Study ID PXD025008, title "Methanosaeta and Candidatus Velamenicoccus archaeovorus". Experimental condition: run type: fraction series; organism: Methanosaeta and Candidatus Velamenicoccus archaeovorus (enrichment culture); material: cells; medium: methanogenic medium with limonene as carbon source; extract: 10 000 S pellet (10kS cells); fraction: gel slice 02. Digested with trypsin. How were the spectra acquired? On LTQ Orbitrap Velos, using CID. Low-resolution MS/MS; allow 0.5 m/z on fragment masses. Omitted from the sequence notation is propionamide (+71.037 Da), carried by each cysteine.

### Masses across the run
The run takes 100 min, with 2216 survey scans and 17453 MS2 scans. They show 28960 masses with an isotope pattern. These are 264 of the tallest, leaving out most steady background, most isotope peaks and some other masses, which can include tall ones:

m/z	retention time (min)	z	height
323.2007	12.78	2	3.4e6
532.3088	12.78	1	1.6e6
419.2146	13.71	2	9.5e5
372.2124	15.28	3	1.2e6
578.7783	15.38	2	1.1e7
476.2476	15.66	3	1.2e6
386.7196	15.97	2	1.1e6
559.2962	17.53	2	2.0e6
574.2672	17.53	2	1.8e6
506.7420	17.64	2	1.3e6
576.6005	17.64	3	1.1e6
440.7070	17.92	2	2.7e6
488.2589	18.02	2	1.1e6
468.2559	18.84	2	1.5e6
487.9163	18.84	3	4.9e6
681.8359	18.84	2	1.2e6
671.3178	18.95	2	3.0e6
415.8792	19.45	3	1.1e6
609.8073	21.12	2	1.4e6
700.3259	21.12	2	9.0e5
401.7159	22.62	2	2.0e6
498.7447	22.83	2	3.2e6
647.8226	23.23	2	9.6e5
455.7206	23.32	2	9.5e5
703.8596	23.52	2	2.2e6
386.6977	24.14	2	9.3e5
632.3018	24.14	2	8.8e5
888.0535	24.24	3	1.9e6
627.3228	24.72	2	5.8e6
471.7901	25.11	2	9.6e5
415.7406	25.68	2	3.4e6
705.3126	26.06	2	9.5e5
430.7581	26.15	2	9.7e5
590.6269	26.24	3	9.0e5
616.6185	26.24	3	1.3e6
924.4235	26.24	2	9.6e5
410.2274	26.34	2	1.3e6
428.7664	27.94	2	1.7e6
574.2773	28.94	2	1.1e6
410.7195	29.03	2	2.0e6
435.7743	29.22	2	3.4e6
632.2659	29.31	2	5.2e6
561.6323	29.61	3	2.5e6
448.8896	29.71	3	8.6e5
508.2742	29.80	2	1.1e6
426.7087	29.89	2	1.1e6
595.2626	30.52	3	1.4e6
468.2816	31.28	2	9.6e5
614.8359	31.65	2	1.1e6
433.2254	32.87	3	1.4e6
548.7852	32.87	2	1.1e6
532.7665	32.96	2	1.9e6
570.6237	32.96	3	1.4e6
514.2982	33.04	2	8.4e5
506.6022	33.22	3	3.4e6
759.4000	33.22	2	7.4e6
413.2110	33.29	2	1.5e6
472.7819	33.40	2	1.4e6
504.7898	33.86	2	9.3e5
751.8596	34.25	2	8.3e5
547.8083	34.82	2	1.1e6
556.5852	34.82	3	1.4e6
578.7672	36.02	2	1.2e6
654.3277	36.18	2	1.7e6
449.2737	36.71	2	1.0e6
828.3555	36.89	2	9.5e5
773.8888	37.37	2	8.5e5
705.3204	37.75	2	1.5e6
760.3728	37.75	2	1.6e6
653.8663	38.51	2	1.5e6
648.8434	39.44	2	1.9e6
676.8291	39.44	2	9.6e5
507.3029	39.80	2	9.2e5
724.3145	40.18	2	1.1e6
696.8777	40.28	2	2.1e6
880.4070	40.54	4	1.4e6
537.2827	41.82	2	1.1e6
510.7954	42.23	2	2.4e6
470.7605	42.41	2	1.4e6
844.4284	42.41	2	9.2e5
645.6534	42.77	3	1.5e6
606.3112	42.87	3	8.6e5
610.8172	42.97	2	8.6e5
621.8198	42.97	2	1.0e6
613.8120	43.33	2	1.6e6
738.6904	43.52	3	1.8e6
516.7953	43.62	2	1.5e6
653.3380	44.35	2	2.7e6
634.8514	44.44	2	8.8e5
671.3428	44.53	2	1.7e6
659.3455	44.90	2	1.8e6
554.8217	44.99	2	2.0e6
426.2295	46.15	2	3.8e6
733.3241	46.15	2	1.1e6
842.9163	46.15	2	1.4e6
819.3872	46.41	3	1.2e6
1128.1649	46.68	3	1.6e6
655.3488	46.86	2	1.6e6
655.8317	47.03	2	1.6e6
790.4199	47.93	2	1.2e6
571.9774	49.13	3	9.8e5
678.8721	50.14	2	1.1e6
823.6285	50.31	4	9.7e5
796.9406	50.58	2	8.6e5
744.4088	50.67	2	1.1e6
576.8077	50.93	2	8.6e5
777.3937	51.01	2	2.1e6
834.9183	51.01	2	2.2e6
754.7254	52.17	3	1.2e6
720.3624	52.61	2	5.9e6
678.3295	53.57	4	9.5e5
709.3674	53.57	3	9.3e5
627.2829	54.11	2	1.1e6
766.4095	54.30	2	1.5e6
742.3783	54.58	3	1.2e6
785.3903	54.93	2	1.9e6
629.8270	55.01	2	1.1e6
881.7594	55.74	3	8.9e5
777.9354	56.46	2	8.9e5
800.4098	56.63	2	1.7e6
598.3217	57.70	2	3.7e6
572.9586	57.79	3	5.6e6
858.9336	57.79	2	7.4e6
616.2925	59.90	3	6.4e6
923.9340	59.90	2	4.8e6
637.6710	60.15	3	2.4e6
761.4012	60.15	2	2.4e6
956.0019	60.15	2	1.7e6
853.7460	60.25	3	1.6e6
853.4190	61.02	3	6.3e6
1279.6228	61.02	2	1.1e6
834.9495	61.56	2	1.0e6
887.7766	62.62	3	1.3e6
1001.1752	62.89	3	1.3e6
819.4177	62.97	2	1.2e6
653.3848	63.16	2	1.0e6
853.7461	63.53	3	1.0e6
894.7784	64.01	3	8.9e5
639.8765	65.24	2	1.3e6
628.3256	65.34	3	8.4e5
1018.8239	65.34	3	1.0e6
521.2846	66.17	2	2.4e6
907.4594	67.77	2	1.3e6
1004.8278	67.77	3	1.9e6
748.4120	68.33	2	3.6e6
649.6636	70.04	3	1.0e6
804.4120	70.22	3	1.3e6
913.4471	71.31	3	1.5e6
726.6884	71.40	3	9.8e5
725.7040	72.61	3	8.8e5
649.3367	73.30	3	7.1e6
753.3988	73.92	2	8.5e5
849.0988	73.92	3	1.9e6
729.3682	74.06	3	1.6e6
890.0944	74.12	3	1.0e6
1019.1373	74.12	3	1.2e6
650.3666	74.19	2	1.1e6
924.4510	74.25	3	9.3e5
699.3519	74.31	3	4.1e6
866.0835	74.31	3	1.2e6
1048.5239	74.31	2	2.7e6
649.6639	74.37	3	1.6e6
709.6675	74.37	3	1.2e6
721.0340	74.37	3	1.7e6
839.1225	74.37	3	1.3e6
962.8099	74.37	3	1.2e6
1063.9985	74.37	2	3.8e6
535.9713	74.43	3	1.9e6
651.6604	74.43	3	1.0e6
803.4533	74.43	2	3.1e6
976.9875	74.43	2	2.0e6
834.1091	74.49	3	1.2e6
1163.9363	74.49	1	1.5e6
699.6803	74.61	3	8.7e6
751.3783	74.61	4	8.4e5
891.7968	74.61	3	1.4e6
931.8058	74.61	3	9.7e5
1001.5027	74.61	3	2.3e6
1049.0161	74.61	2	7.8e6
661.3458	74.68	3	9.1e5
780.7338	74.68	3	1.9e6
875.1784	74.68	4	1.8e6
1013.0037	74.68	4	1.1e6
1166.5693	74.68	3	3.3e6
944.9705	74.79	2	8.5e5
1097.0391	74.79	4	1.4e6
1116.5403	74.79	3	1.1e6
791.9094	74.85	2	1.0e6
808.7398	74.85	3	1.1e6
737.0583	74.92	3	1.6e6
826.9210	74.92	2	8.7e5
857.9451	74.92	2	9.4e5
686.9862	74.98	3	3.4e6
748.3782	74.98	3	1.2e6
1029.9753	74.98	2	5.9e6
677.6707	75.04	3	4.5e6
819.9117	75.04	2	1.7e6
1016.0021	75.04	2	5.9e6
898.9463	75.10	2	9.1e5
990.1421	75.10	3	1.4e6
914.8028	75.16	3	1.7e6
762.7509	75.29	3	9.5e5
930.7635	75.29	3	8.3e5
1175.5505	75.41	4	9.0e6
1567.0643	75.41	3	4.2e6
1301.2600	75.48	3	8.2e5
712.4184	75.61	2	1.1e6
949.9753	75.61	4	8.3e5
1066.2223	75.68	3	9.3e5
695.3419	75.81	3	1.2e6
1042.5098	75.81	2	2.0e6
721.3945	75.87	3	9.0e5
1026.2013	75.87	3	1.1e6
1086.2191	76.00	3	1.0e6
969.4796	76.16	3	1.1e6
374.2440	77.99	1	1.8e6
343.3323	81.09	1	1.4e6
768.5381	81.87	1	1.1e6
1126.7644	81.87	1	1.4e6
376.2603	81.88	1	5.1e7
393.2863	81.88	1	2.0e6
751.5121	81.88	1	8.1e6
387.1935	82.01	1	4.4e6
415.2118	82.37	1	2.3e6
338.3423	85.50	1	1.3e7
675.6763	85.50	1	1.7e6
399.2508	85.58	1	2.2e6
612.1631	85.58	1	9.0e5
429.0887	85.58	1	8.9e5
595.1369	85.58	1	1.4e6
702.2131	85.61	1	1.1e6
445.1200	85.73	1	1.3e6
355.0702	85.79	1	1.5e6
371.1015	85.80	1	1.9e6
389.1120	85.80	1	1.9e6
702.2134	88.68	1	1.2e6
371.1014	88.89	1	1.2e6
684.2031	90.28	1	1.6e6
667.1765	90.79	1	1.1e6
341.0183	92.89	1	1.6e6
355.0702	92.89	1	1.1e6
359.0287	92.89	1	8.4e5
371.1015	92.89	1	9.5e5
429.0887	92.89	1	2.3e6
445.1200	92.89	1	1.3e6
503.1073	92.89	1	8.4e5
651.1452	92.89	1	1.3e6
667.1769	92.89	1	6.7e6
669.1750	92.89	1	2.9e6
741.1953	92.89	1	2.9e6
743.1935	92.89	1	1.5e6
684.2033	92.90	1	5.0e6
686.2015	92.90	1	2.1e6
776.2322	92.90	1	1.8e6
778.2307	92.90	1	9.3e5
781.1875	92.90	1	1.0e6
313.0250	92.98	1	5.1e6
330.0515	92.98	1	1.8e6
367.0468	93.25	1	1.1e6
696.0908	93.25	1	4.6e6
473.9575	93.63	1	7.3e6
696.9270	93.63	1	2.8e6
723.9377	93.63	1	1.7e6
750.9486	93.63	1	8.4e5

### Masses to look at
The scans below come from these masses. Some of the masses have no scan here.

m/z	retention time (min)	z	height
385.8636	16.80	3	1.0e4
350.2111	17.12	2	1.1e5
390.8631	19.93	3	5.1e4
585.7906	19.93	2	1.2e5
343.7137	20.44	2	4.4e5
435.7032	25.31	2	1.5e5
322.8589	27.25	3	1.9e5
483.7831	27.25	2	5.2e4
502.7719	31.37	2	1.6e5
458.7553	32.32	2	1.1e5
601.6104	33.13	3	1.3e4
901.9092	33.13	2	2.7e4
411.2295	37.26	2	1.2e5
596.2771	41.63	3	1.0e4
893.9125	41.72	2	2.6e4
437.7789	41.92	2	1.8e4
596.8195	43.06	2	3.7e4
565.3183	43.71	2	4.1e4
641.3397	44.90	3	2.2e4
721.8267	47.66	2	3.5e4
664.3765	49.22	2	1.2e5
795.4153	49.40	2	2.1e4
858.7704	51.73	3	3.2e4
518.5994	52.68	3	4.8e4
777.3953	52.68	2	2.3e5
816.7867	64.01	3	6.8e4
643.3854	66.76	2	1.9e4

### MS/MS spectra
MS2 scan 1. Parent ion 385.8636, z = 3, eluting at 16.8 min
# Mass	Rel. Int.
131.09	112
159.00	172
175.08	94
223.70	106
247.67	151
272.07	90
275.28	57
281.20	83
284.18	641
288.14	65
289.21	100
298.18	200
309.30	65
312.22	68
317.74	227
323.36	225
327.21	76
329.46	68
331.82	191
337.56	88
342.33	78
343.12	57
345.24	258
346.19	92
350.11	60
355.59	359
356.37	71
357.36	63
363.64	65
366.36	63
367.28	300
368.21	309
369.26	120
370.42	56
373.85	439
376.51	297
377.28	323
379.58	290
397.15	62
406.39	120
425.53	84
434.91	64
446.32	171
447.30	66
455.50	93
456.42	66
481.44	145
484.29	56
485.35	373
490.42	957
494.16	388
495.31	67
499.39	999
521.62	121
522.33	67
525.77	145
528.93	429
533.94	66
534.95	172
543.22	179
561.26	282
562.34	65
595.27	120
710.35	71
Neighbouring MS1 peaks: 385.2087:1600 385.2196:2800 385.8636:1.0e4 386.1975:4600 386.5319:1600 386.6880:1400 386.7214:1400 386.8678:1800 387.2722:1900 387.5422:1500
Proposed peptides: {"SAEHAVDTGLR": 0.99}
Assignments: 131.09 a2+ | 159.00 b2+ | 175.08 y1+ | 223.70 y4++ | 281.20 y5++ | 289.21 b6-H2O++ | 298.18 b6++ | 345.24 y3+ | 355.59 b7++ | 366.36 y7++ | 406.39 b8++ | 446.32 y4+ | 447.30 y4+ isotope | 499.39 y9++ | 534.95 y10++ | 561.26 y5+ | 562.34 y5+ isotope | 595.27 b6+ | 710.35 b7+

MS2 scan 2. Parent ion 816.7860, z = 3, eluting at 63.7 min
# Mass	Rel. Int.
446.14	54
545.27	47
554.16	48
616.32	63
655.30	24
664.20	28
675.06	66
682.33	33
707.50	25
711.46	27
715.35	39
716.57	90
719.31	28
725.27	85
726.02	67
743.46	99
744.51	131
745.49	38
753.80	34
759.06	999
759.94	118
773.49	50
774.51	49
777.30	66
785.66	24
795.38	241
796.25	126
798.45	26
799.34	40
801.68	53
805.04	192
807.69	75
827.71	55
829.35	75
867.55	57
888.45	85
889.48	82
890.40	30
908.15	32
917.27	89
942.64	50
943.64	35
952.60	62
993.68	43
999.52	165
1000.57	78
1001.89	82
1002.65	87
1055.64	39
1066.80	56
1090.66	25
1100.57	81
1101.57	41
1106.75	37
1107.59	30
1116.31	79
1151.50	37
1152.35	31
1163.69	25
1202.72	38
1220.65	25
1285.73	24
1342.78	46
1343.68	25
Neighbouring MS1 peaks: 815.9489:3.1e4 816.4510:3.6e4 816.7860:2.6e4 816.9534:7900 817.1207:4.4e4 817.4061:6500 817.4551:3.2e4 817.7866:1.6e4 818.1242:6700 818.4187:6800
Proposed peptides: {"ERPDALLPTLGGQTGLNVAVEVAK": 0.99}
Assignments: 446.14 y4+ | 545.27 y5+ | 616.32 y6+ | 682.33 b6+ | 715.35 y7+ | 716.57 b14-H2O++ | 725.27 b14++ | 795.38 b7+ | 796.25 b7+ isotope | 829.35 y8+ | 867.55 b17++ | 917.27 b18++ | 942.64 y9+ | 943.64 y9+ isotope | 952.60 b19++ | 999.52 y10+ | 1000.57 y10+ isotope | 1001.89 b20++ | 1100.57 y11+ | 1101.57 y11+ isotope | 1163.69 b11+ | 1220.65 b12+ | 1285.73 y13+ | 1342.78 y14+ | 1343.68 y14+ isotope

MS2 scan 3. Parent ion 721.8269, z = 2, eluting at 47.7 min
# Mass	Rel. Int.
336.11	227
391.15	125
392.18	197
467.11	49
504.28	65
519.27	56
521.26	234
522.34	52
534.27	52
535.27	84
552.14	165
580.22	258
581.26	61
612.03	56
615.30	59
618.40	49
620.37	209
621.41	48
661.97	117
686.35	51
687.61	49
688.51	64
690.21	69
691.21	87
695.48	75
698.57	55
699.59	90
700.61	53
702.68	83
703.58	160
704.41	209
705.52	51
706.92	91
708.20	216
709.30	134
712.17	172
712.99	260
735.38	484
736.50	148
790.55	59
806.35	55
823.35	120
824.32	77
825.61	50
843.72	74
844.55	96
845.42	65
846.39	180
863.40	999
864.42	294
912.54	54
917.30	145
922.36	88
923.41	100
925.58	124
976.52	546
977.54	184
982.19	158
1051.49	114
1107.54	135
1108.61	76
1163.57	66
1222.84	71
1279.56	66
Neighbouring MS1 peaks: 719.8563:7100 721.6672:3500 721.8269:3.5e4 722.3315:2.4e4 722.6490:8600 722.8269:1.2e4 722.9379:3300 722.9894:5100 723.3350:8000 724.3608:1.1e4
Proposed peptides: {"YGDMLQDVESASK": 0.99}
Assignments: 336.11 b3+ | 392.18 y4+ | 467.11 b4+ | 504.28 y5-NH3+ | 521.26 y5+ | 522.34 y5+ isotope | 580.22 b5+ | 581.26 b5+ isotope | 620.37 y6+ | 621.41 y6+ isotope | 690.21 b6-H2O+ | 691.21 b6-NH3+ | 708.20 b6+ | 712.99 precursor-H2O++ | 735.38 y7+ | 736.50 y7+ isotope | 806.35 b7-NH3+ | 823.35 b7+ | 824.32 b7+ isotope | 846.39 y8-NH3+ | 863.40 y8+ | 864.42 y8+ isotope | 922.36 b8+ | 976.52 y9+ | 977.54 y9+ isotope | 1051.49 b9+ | 1107.54 y10+ | 1108.61 y10+ isotope

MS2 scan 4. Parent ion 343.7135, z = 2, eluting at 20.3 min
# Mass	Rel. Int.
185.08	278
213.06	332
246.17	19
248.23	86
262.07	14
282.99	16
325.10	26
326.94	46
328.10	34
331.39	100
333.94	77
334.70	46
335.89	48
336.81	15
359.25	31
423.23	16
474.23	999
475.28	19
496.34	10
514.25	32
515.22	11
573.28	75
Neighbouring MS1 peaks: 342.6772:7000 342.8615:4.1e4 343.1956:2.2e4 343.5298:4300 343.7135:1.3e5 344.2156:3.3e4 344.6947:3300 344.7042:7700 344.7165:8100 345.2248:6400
Proposed peptides: none found

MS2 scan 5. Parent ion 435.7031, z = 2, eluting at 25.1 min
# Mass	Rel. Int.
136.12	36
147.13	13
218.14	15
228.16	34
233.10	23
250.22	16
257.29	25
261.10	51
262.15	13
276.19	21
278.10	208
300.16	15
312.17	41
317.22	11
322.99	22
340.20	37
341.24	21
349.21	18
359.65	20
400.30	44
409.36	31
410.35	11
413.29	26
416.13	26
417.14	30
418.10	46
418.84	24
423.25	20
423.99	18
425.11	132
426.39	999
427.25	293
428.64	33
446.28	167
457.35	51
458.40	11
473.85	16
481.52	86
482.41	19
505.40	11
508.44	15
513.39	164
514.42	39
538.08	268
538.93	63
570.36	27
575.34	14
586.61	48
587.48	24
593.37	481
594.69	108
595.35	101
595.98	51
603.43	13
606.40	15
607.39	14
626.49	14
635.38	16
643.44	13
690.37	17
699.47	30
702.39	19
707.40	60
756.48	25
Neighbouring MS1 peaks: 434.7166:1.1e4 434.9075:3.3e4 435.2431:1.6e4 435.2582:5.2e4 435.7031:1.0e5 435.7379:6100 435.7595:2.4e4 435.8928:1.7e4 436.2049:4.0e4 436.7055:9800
Proposed peptides: {"YNFPSDK": 0.99}
Assignments: 261.10 b2-NH3+ | 278.10 b2+ | 425.11 b3+ | 426.39 precursor-H2O++ | 446.28 y4+ | 593.37 y5+

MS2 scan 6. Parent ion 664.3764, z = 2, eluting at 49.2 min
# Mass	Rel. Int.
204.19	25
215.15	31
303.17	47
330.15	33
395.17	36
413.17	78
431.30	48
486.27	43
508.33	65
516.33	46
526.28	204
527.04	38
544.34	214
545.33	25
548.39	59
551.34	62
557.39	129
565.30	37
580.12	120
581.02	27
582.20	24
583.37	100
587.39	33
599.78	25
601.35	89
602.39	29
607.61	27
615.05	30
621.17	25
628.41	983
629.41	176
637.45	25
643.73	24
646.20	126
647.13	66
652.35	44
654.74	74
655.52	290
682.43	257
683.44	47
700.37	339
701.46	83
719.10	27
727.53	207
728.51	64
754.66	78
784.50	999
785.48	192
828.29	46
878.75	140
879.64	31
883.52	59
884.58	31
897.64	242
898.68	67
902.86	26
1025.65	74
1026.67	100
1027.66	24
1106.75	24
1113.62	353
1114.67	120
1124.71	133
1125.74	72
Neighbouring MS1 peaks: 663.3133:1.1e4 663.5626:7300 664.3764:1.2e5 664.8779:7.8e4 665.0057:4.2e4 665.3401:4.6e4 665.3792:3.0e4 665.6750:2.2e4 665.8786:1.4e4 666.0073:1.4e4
Proposed peptides: {"TLSELGVPEVVGK": 0.99}
Assignments: 204.19 y2+ | 215.15 b2+ | 303.17 y3+ | 413.17 b4-H2O+ | 431.30 b4+ | 516.33 a5+ | 526.28 b5-H2O+ | 544.34 b5+ | 545.33 b5+ isotope | 557.39 y11++ | 583.37 b6-H2O+ | 601.35 b6+ | 602.39 b6+ isotope | 628.41 y6+ | 629.41 y6+ isotope | 655.52 precursor-H2O++ | 682.43 b7-H2O+ | 683.44 b7-H2O+ isotope | 700.37 b7+ | 701.46 b7+ isotope | 727.53 y7+ | 728.51 y7+ isotope | 784.50 y8+ | 785.48 y8+ isotope | 897.64 y9+ | 898.68 y9+ isotope | 1025.65 b10+ | 1026.67 y10+ | 1027.66 y10+ isotope | 1106.75 b11-H2O+ | 1113.62 y11+ | 1114.67 y11+ isotope | 1124.71 b11+ | 1125.74 b11+ isotope

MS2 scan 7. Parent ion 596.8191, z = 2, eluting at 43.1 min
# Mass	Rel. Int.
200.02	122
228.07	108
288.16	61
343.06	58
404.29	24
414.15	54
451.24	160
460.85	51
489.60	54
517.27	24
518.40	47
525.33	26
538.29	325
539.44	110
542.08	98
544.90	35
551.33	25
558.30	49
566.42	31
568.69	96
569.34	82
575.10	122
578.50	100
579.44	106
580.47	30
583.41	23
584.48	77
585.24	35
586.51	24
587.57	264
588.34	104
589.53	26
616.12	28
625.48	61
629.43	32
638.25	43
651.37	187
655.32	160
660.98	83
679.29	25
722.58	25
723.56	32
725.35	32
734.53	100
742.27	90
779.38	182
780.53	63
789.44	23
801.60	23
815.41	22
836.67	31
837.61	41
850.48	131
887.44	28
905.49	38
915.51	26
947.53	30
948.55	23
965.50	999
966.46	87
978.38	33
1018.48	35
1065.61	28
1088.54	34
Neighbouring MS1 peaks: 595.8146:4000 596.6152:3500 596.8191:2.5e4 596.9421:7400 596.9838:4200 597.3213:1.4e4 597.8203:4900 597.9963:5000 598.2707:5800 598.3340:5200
Proposed peptides: {"NIDAQISYLR": 0.99}
Assignments: 200.02 a2+ | 228.07 b2+ | 288.16 y2+ | 343.06 b3+ | 414.15 b4+ | 451.24 y3+ | 538.29 y4+ | 539.44 y4+ isotope | 587.57 precursor-H2O++ | 638.25 b6-NH3+ | 651.37 y5+ | 655.32 b6+ | 725.35 b7-NH3+ | 742.27 b7+ | 779.38 y6+ | 780.53 y6+ isotope | 850.48 y7+ | 887.44 b8-H2O+ | 905.49 b8+ | 947.53 y8-H2O+ | 965.50 y8+ | 966.46 y8+ isotope | 1018.48 b9+

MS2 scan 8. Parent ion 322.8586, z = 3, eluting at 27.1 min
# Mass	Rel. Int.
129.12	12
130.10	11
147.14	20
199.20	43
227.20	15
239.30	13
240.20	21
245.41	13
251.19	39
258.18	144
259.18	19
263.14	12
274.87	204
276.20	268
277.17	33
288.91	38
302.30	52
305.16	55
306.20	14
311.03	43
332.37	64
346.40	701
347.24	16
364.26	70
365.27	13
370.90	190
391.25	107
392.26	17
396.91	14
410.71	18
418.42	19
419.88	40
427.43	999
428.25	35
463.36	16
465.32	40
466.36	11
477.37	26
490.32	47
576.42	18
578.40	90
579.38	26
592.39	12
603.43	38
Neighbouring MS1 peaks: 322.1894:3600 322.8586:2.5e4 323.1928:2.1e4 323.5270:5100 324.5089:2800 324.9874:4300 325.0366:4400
Proposed peptides: {"LIHLVDEK": 0.99}
Assignments: 147.14 y1+ | 199.20 a2+ | 258.18 y2-H2O+ | 276.20 y2+ | 288.91 b5++ | 302.30 y5++ | 346.40 b6++ | 364.26 b3+ | 365.27 b3+ isotope | 370.90 y6++ | 391.25 y3+ | 392.26 y3+ isotope | 427.43 y7++ | 477.37 b4+ | 490.32 y4+ | 603.43 y5+

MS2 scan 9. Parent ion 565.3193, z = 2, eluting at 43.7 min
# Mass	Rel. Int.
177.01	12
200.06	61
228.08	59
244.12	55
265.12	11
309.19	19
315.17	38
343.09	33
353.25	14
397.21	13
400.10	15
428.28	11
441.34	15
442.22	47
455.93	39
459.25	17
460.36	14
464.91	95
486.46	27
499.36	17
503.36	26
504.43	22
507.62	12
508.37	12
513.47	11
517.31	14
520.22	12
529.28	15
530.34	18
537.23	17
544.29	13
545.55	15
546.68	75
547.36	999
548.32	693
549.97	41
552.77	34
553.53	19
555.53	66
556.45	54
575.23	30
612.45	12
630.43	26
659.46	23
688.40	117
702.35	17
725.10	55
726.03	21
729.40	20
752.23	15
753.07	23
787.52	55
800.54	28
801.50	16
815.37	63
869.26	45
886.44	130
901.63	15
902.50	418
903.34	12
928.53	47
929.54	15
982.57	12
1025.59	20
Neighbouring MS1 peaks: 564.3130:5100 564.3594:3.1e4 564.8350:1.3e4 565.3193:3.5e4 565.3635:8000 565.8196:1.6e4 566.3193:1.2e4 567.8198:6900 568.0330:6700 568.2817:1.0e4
Proposed peptides: {"NIDVIM(+15.99)IAPK": 0.99}
Assignments: 200.06 a2+ | 228.08 b2+ | 244.12 y2+ | 343.09 b3+ | 442.22 b4+ | 575.23 y5+ | 688.40 y6+ | 787.52 y7+ | 815.37 b7+ | 886.44 b8+ | 902.50 y8+ | 903.34 y8+ isotope

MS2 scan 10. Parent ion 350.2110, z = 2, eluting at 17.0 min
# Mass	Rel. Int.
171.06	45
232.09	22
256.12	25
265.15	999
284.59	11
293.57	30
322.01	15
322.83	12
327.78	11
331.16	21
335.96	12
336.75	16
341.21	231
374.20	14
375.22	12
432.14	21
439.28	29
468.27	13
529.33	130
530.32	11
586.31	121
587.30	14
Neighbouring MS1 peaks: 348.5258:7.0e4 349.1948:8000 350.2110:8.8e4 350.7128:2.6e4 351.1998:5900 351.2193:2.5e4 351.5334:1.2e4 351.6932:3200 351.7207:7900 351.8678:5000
Proposed peptides: {"IGPTVGR": 0.99}
Assignments: 171.06 b2+ | 232.09 y2+ | 256.12 y5-H2O++ | 265.15 y5++ | 293.57 y6++ | 331.16 y3+ | 432.14 y4+ | 468.27 b5+ | 529.33 y5+ | 530.32 y5+ isotope | 586.31 y6+ | 587.30 y6+ isotope

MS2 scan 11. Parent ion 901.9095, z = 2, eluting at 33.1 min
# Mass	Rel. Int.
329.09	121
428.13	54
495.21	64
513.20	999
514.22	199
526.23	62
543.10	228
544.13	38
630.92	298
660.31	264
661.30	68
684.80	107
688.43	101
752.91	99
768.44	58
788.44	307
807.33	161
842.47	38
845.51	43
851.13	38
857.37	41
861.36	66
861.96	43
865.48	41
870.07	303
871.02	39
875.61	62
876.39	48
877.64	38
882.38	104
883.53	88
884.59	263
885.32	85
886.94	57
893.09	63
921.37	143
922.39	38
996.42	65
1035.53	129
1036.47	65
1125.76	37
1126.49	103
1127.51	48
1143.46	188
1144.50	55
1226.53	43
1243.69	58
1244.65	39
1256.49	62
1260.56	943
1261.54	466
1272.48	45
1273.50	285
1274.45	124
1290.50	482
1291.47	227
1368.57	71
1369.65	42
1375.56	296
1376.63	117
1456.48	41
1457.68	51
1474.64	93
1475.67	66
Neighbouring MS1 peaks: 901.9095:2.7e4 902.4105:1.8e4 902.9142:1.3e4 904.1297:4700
Proposed peptides: {"INAEDPQNNFM(+15.99)PSPGR": 0.99}
Assignments: 329.09 y3+ | 428.13 b4+ | 495.21 y5-H2O+ | 513.20 y5+ | 514.22 y5+ isotope | 526.23 b5-NH3+ | 543.10 b5+ | 544.13 b5+ isotope | 630.92 y11++ | 660.31 y6+ | 661.30 y6+ isotope | 688.43 y12++ | 752.91 y13++ | 768.44 b7+ | 788.44 y14++ | 807.33 y7+ | 845.51 y15++ | 882.38 b8+ | 893.09 precursor-H2O++ | 921.37 y8+ | 922.39 y8+ isotope | 996.42 b9+ | 1035.53 y9+ | 1036.47 y9+ isotope | 1126.49 b10-NH3+ | 1127.51 b10-NH3+ isotope | 1143.46 b10+ | 1144.50 b10+ isotope | 1260.56 y11+ | 1261.54 y11+ isotope | 1272.48 b11-H2O+ | 1273.50 b11-NH3+ | 1274.45 b11-NH3+ isotope | 1290.50 b11+ | 1291.47 b11+ isotope | 1375.56 y12+ | 1376.63 y12+ isotope | 1456.48 b13-H2O+ | 1457.68 b13-NH3+ | 1474.64 b13+ | 1475.67 b13+ isotope

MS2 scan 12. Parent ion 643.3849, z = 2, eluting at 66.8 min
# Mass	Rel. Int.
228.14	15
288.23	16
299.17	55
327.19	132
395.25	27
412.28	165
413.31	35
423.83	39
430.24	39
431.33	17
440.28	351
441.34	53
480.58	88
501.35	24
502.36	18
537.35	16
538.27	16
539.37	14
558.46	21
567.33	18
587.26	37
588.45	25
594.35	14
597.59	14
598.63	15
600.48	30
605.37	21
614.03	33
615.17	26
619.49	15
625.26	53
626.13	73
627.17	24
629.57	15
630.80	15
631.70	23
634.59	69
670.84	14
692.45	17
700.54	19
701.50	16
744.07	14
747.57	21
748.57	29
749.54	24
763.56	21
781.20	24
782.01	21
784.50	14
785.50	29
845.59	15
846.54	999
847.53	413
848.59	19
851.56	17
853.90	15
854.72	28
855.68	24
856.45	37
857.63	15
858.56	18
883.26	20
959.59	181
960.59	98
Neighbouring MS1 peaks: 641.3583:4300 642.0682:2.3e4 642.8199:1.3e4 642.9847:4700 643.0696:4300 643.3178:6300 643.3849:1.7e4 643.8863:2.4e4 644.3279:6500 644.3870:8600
Proposed peptides: {"GLGVIPGSGLFLR": 0.99}
Assignments: 299.17 a4+ | 327.19 b4+ | 412.28 a5+ | 423.83 y8++ | 440.28 b5+ | 441.34 b5+ isotope | 480.58 y9++ | 558.46 y11++ | 605.37 y5+ | 846.54 y8+ | 847.53 y8+ isotope | 959.59 y9+ | 960.59 y9+ isotope

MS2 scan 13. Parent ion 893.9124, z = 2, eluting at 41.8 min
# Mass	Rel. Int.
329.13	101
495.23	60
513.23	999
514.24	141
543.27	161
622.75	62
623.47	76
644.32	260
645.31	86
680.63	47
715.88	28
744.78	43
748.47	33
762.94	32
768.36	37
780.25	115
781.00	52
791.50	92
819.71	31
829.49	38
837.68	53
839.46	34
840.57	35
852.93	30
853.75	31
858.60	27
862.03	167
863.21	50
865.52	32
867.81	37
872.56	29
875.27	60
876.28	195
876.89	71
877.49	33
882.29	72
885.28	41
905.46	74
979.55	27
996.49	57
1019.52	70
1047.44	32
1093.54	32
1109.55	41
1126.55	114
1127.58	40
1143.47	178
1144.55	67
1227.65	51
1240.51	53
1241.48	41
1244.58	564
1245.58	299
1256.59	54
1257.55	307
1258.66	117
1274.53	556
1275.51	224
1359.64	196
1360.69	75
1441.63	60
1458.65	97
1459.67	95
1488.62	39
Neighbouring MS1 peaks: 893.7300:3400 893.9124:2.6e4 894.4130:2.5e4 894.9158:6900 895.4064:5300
Against scan 11, the neutral mass is about 15.99 Da lighter. Shared peaks include scan 11's b5+, b7+, b8+, b9+, b10+, y3+ and y5+. Shifted by that mass: that scan's b11+ to 1274.53, b13+ to 1458.65, y6+ to 644.32, y7+ to 791.50, y8+ to 905.46.
Proposed peptides: {"INAEDPQNNFMPSPGR": 0.99}
Assignments: 329.13 y3+ | 495.23 y5-H2O+ | 513.23 y5+ | 514.24 y5+ isotope | 543.27 b5+ | 622.75 y11++ | 644.32 y6+ | 645.31 y6+ isotope | 768.36 b7+ | 780.25 y14++ | 791.50 y7+ | 882.29 b8+ | 905.46 y8+ | 979.55 b9-NH3+ | 996.49 b9+ | 1019.52 y9+ | 1126.55 b10-NH3+ | 1127.58 b10-NH3+ isotope | 1143.47 b10+ | 1144.55 b10+ isotope | 1227.65 y11-NH3+ | 1244.58 y11+ | 1245.58 y11+ isotope | 1256.59 b11-H2O+ | 1257.55 b11-NH3+ | 1258.66 b11-NH3+ isotope | 1274.53 b11+ | 1275.51 b11+ isotope | 1359.64 y12+ | 1360.69 y12+ isotope | 1441.63 b13-NH3+ | 1458.65 b13+ | 1459.67 b13+ isotope | 1488.62 y13+

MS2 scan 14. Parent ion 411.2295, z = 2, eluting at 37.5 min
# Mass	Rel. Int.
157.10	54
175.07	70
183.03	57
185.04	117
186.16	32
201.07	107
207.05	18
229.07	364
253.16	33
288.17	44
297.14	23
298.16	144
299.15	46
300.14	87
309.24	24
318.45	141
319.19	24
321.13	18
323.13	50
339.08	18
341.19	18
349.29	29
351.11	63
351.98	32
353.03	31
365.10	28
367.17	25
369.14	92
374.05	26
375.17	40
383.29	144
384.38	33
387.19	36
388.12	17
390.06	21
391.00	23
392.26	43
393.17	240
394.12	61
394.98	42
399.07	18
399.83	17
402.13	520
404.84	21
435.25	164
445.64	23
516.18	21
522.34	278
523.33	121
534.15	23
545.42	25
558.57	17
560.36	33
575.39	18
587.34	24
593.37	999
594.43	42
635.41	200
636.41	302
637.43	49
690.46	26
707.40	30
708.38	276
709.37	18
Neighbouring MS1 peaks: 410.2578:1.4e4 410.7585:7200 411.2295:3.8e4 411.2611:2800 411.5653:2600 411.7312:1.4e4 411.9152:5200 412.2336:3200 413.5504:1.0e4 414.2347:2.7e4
Proposed peptides: {"IDASFIR": 0.99}
Assignments: 157.10 y1-H2O+ | 175.07 y1+ | 201.07 a2+ | 229.07 b2+ | 288.17 y2+ | 300.14 b3+ | 369.14 b4-H2O+ | 387.19 b4+ | 402.13 precursor-H2O++ | 435.25 y3+ | 516.18 b5-H2O+ | 522.34 y4+ | 523.33 y4+ isotope | 534.15 b5+ | 593.37 y5+ | 594.43 y5+ isotope | 708.38 y6+ | 709.37 y6+ isotope

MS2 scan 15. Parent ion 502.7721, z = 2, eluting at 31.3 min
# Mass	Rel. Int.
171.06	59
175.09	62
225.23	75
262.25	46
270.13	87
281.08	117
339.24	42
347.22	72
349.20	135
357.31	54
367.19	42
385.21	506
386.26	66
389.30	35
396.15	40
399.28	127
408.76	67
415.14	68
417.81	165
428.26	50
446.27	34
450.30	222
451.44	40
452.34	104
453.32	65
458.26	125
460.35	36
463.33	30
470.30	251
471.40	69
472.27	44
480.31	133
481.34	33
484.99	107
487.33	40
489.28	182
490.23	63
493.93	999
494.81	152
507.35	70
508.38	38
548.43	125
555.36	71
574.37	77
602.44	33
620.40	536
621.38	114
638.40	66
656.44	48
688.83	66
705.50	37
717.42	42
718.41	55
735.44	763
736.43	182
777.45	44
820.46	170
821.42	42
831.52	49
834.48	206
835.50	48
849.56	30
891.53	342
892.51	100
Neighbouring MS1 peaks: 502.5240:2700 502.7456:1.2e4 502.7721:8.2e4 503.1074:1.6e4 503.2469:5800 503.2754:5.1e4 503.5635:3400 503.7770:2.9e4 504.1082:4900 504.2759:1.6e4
Proposed peptides: {"IGVDLGTSSR": 0.99}
Assignments: 175.09 y1+ | 262.25 y2+ | 270.13 b3+ | 349.20 y3+ | 357.31 a4+ | 367.19 b4-H2O+ | 385.21 b4+ | 386.26 b4+ isotope | 417.81 y8++ | 446.27 y9++ | 450.30 y4+ | 451.44 y4+ isotope | 480.31 b5-H2O+ | 481.34 b5-H2O+ isotope | 489.28 y5-H2O+ | 493.93 precursor-H2O++ | 507.35 y5+ | 555.36 b6+ | 602.44 y6-H2O+ | 620.40 y6+ | 621.38 y6+ isotope | 638.40 b7-H2O+ | 656.44 b7+ | 717.42 y7-H2O+ | 718.41 y7-NH3+ | 735.44 y7+ | 736.43 y7+ isotope | 834.48 y8+ | 835.50 y8+ isotope | 891.53 y9+ | 892.51 y9+ isotope

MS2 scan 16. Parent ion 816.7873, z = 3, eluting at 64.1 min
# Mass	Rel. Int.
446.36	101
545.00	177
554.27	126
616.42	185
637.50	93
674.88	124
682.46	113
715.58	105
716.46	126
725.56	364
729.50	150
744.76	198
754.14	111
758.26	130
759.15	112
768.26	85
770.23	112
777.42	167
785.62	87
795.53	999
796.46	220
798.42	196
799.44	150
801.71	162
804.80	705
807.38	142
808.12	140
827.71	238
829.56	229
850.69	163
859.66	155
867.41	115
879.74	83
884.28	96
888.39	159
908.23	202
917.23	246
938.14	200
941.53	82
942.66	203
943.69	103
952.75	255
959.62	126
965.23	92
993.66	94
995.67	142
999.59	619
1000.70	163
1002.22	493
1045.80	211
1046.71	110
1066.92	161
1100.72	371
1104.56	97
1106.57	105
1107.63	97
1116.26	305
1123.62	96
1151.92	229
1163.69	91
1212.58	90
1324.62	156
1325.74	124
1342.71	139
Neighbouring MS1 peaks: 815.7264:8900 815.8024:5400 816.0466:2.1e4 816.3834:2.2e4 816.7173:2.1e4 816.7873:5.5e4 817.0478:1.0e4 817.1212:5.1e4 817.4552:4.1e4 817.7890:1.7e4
Same precursor as scan 2 and at about the same time. Recurring here: scan 2's y4+, y6+, y7+, y8+, y9+, y10+, y11+ and y14+.
Proposed peptides: {"ERPDALLPTLGGQTGLNVAVEVAK": 0.99}
Assignments: 446.36 y4+ | 616.42 y6+ | 674.88 b13++ | 682.46 b6+ | 715.58 y7+ | 725.56 b14++ | 754.14 b15++ | 795.53 b7+ | 796.46 b7+ isotope | 827.71 y17++ | 829.56 y8+ | 884.28 y18++ | 908.23 b18-H2O++ | 917.23 b18++ | 942.66 y9+ | 943.69 y9+ isotope | 952.75 b19++ | 999.59 y10+ | 1000.70 y10+ isotope | 1002.22 b20++ | 1066.92 b21++ | 1100.72 y11+ | 1116.26 b22++ | 1163.69 b11+ | 1342.71 y14+

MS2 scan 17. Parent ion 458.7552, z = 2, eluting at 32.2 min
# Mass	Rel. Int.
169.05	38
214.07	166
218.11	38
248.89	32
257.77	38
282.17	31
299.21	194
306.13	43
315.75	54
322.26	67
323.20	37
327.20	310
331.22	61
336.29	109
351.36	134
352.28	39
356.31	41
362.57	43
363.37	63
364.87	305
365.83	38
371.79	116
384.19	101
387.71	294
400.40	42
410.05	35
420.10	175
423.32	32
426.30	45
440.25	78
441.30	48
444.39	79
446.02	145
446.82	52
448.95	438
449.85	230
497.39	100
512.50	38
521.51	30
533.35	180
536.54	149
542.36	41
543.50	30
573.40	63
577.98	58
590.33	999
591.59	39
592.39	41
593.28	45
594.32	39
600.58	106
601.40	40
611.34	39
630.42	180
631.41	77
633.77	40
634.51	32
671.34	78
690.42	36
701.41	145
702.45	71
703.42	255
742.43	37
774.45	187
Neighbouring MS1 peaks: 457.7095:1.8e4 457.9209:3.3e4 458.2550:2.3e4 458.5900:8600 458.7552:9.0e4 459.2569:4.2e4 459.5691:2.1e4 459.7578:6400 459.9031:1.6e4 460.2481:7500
Proposed peptides: {"AAALGLNMR": 0.99}
Assignments: 214.07 b3+ | 299.21 a4+ | 306.13 y2+ | 327.20 b4+ | 384.19 b5+ | 387.71 y7++ | 420.10 y3+ | 497.39 b6+ | 533.35 y4+ | 590.33 y5+ | 593.28 b7-H2O+ | 611.34 b7+ | 703.42 y6+ | 742.43 b8+ | 774.45 y7+

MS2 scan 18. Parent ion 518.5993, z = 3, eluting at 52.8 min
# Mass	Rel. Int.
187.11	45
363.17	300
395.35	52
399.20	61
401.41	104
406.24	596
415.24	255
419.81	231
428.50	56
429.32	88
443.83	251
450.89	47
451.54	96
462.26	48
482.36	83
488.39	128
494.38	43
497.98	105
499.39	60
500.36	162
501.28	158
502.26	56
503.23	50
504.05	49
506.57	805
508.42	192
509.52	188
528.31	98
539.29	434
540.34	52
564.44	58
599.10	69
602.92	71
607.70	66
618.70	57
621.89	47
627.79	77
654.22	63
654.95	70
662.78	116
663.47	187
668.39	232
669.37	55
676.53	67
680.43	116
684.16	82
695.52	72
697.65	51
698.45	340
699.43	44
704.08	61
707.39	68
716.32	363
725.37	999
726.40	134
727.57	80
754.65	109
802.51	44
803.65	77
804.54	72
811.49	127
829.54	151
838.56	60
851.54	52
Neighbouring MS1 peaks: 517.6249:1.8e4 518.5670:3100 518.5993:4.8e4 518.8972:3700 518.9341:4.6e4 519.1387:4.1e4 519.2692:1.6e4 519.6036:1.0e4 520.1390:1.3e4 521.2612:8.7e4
Proposed peptides: {"IWVESTLGEGSTFK": 0.99}
Assignments: 363.17 y7++ | 395.35 y3+ | 399.20 b3+ | 406.24 b7-H2O++ | 415.24 b7++ | 419.81 y8++ | 443.83 b8++ | 482.36 y4+ | 500.36 a4+ | 508.42 b9++ | 528.31 b4+ | 539.29 y5+ | 540.34 y5+ isotope | 627.79 y12++ | 668.39 y6+ | 669.37 y6+ isotope | 698.45 b6-H2O+ | 699.43 b6-H2O+ isotope | 707.39 y7-H2O+ | 716.32 b6+ | 725.37 y7+ | 726.40 y7+ isotope | 811.49 b7-H2O+ | 829.54 b7+ | 838.56 y8+

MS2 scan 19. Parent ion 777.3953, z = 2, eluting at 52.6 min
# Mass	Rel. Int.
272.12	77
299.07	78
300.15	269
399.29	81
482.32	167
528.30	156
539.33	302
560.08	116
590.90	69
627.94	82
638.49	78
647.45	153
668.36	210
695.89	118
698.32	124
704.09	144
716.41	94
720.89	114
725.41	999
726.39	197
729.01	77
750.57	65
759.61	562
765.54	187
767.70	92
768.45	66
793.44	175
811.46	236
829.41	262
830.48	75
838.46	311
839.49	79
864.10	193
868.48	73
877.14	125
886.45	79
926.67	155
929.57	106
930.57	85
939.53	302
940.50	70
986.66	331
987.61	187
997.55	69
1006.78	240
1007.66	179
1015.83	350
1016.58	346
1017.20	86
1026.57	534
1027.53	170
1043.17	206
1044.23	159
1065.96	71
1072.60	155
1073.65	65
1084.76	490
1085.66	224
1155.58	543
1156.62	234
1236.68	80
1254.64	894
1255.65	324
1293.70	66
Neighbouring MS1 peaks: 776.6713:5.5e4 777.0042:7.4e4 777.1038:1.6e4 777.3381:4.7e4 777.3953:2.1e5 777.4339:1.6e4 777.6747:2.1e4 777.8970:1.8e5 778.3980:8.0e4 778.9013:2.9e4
The same neutral mass as scan 18, at another charge and at about the same time. The peaks in common include that scan's b6+, b7+, y4+, y5+, y6+, y7+, y8+ and y12++.
Proposed peptides: {"IWVESTLGEGSTFK": 0.99}
Assignments: 272.12 a2+ | 300.15 b2+ | 399.29 b3+ | 482.32 y4+ | 528.30 b4+ | 539.33 y5+ | 627.94 y12++ | 668.36 y6+ | 698.32 b6-H2O+ | 716.41 b6+ | 720.89 y13++ | 725.41 y7+ | 726.39 y7+ isotope | 768.45 precursor-H2O++ | 811.46 b7-H2O+ | 829.41 b7+ | 830.48 b7+ isotope | 838.46 y8+ | 839.49 y8+ isotope | 868.48 b8-H2O+ | 886.45 b8+ | 939.53 y9+ | 940.50 y9+ isotope | 997.55 b9-H2O+ | 1026.57 y10+ | 1027.53 y10+ isotope | 1072.60 b10+ | 1073.65 b10+ isotope | 1155.58 y11+ | 1156.62 y11+ isotope | 1236.68 y12-H2O+ | 1254.64 y12+ | 1255.65 y12+ isotope

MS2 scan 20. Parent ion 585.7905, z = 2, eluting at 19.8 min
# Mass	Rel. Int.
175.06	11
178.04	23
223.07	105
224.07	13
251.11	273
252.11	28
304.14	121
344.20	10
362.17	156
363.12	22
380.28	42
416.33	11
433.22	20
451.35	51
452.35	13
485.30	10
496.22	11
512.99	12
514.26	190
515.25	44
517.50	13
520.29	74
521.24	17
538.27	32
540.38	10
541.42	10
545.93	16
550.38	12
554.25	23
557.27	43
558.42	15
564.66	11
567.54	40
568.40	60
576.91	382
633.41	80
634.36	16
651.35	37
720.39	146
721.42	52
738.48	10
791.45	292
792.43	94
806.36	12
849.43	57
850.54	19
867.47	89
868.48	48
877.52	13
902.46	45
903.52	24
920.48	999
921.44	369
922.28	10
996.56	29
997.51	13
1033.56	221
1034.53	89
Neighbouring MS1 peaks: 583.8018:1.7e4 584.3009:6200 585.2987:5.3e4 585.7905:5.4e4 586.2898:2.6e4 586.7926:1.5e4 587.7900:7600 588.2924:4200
Proposed peptides: {"HLEASLSEER": 0.99}
Assignments: 223.07 a2+ | 251.11 b2+ | 304.14 y2+ | 362.17 b3-H2O+ | 363.12 b3-H2O+ isotope | 380.28 b3+ | 451.35 b4+ | 452.35 b4+ isotope | 538.27 b5+ | 576.91 precursor-H2O++ | 651.35 b6+ | 720.39 y6+ | 791.45 y7+ | 792.43 y7+ isotope | 849.43 b8-H2O+ | 850.54 b8-H2O+ isotope | 867.47 b8+ | 868.48 b8+ isotope | 902.46 y8-H2O+ | 920.48 y8+ | 921.44 y8+ isotope | 996.56 b9+ | 997.51 b9+ isotope | 1033.56 y9+ | 1034.53 y9+ isotope

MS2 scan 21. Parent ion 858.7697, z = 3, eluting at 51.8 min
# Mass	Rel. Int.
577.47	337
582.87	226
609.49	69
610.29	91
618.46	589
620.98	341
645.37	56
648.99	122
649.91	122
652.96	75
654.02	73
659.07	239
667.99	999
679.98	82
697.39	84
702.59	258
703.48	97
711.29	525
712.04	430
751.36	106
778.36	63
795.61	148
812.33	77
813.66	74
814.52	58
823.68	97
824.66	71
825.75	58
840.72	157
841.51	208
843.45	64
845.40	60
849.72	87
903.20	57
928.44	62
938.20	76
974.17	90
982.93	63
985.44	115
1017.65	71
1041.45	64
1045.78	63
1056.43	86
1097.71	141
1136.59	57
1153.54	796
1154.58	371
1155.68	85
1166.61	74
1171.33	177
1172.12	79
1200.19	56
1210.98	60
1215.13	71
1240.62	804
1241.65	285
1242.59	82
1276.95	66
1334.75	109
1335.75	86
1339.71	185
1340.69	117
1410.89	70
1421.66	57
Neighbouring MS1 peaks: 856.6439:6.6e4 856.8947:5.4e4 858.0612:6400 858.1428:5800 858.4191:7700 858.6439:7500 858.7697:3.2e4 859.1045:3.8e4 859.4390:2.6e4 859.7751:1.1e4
Proposed peptides: {"VDRPAAPASGGNAAVSPAGGTFELFSK": 0.99}
Assignments: 577.47 y11++ | 582.87 b13++ | 610.29 b6+ | 618.46 b14++ | 620.98 y12++ | 659.07 b15-H2O++ | 667.99 b15++ | 702.59 b16-H2O++ | 711.29 b16++ | 751.36 b17-NH3++ or b17-H2O++ | 778.36 b8+ | 795.61 b18++ | 843.45 b20-H2O++ | 928.44 y8+ | 974.17 y21-H2O++ | 982.93 y21++ | 985.44 y9+ | 1056.43 y10+ | 1097.71 b24++ | 1153.54 y11+ | 1154.58 y11+ isotope | 1171.33 b25++ | 1240.62 y12+ | 1241.65 y12+ isotope | 1334.75 b15+ | 1335.75 b15+ isotope | 1339.71 y13+ | 1340.69 y13+ isotope | 1421.66 b16+

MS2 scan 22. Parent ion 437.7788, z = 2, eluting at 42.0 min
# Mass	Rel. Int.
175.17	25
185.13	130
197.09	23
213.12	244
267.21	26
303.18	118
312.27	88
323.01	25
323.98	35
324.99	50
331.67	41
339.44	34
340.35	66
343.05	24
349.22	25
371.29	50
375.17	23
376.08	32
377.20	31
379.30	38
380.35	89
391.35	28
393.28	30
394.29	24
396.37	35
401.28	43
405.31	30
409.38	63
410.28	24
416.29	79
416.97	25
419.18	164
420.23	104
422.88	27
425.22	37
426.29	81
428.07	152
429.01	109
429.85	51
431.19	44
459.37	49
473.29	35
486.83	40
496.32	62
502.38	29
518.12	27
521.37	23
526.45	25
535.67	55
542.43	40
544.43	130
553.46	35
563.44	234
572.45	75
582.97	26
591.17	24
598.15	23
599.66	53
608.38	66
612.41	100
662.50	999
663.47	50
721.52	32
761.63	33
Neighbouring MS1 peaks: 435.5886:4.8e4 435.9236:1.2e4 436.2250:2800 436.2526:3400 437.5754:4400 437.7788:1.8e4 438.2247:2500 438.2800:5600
Proposed peptides: {"IVVFIGAR": 0.99}
Assignments: 175.17 y1+ | 185.13 a2+ | 213.12 b2+ | 303.18 y3+ | 312.27 b3+ | 416.29 y4+ | 459.37 b4+ | 544.43 a5+ | 563.44 y5+ | 572.45 b5+ | 662.50 y6+ | 663.47 y6+ isotope

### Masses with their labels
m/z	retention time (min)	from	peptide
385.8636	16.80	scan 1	SAEHAVDTGLR
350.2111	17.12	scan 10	IGPTVGR
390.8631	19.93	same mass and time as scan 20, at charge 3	HLEASLSEER
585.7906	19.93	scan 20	HLEASLSEER
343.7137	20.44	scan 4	unknown
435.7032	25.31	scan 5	YNFPSDK
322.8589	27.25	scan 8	LIHLVDEK
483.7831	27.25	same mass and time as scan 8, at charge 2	LIHLVDEK
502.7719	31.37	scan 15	IGVDLGTSSR
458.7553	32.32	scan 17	AAALGLNMR
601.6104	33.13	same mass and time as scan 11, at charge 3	INAEDPQNNFM(+15.99)PSPGR
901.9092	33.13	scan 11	INAEDPQNNFM(+15.99)PSPGR
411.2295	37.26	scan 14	IDASFIR
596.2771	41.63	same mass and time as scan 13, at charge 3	INAEDPQNNFMPSPGR
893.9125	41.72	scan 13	INAEDPQNNFMPSPGR
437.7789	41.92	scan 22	IVVFIGAR
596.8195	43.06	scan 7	NIDAQISYLR
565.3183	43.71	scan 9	NIDVIM(+15.99)IAPK
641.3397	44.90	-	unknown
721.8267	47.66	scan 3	YGDMLQDVESASK
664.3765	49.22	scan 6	TLSELGVPEVVGK
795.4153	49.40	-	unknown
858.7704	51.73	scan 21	VDRPAAPASGGNAAVSPAGGTFELFSK
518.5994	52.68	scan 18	IWVESTLGEGSTFK
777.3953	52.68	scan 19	IWVESTLGEGSTFK
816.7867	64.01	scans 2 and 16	ERPDALLPTLGGQTGLNVAVEVAK
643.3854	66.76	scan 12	GLGVIPGSGLFLR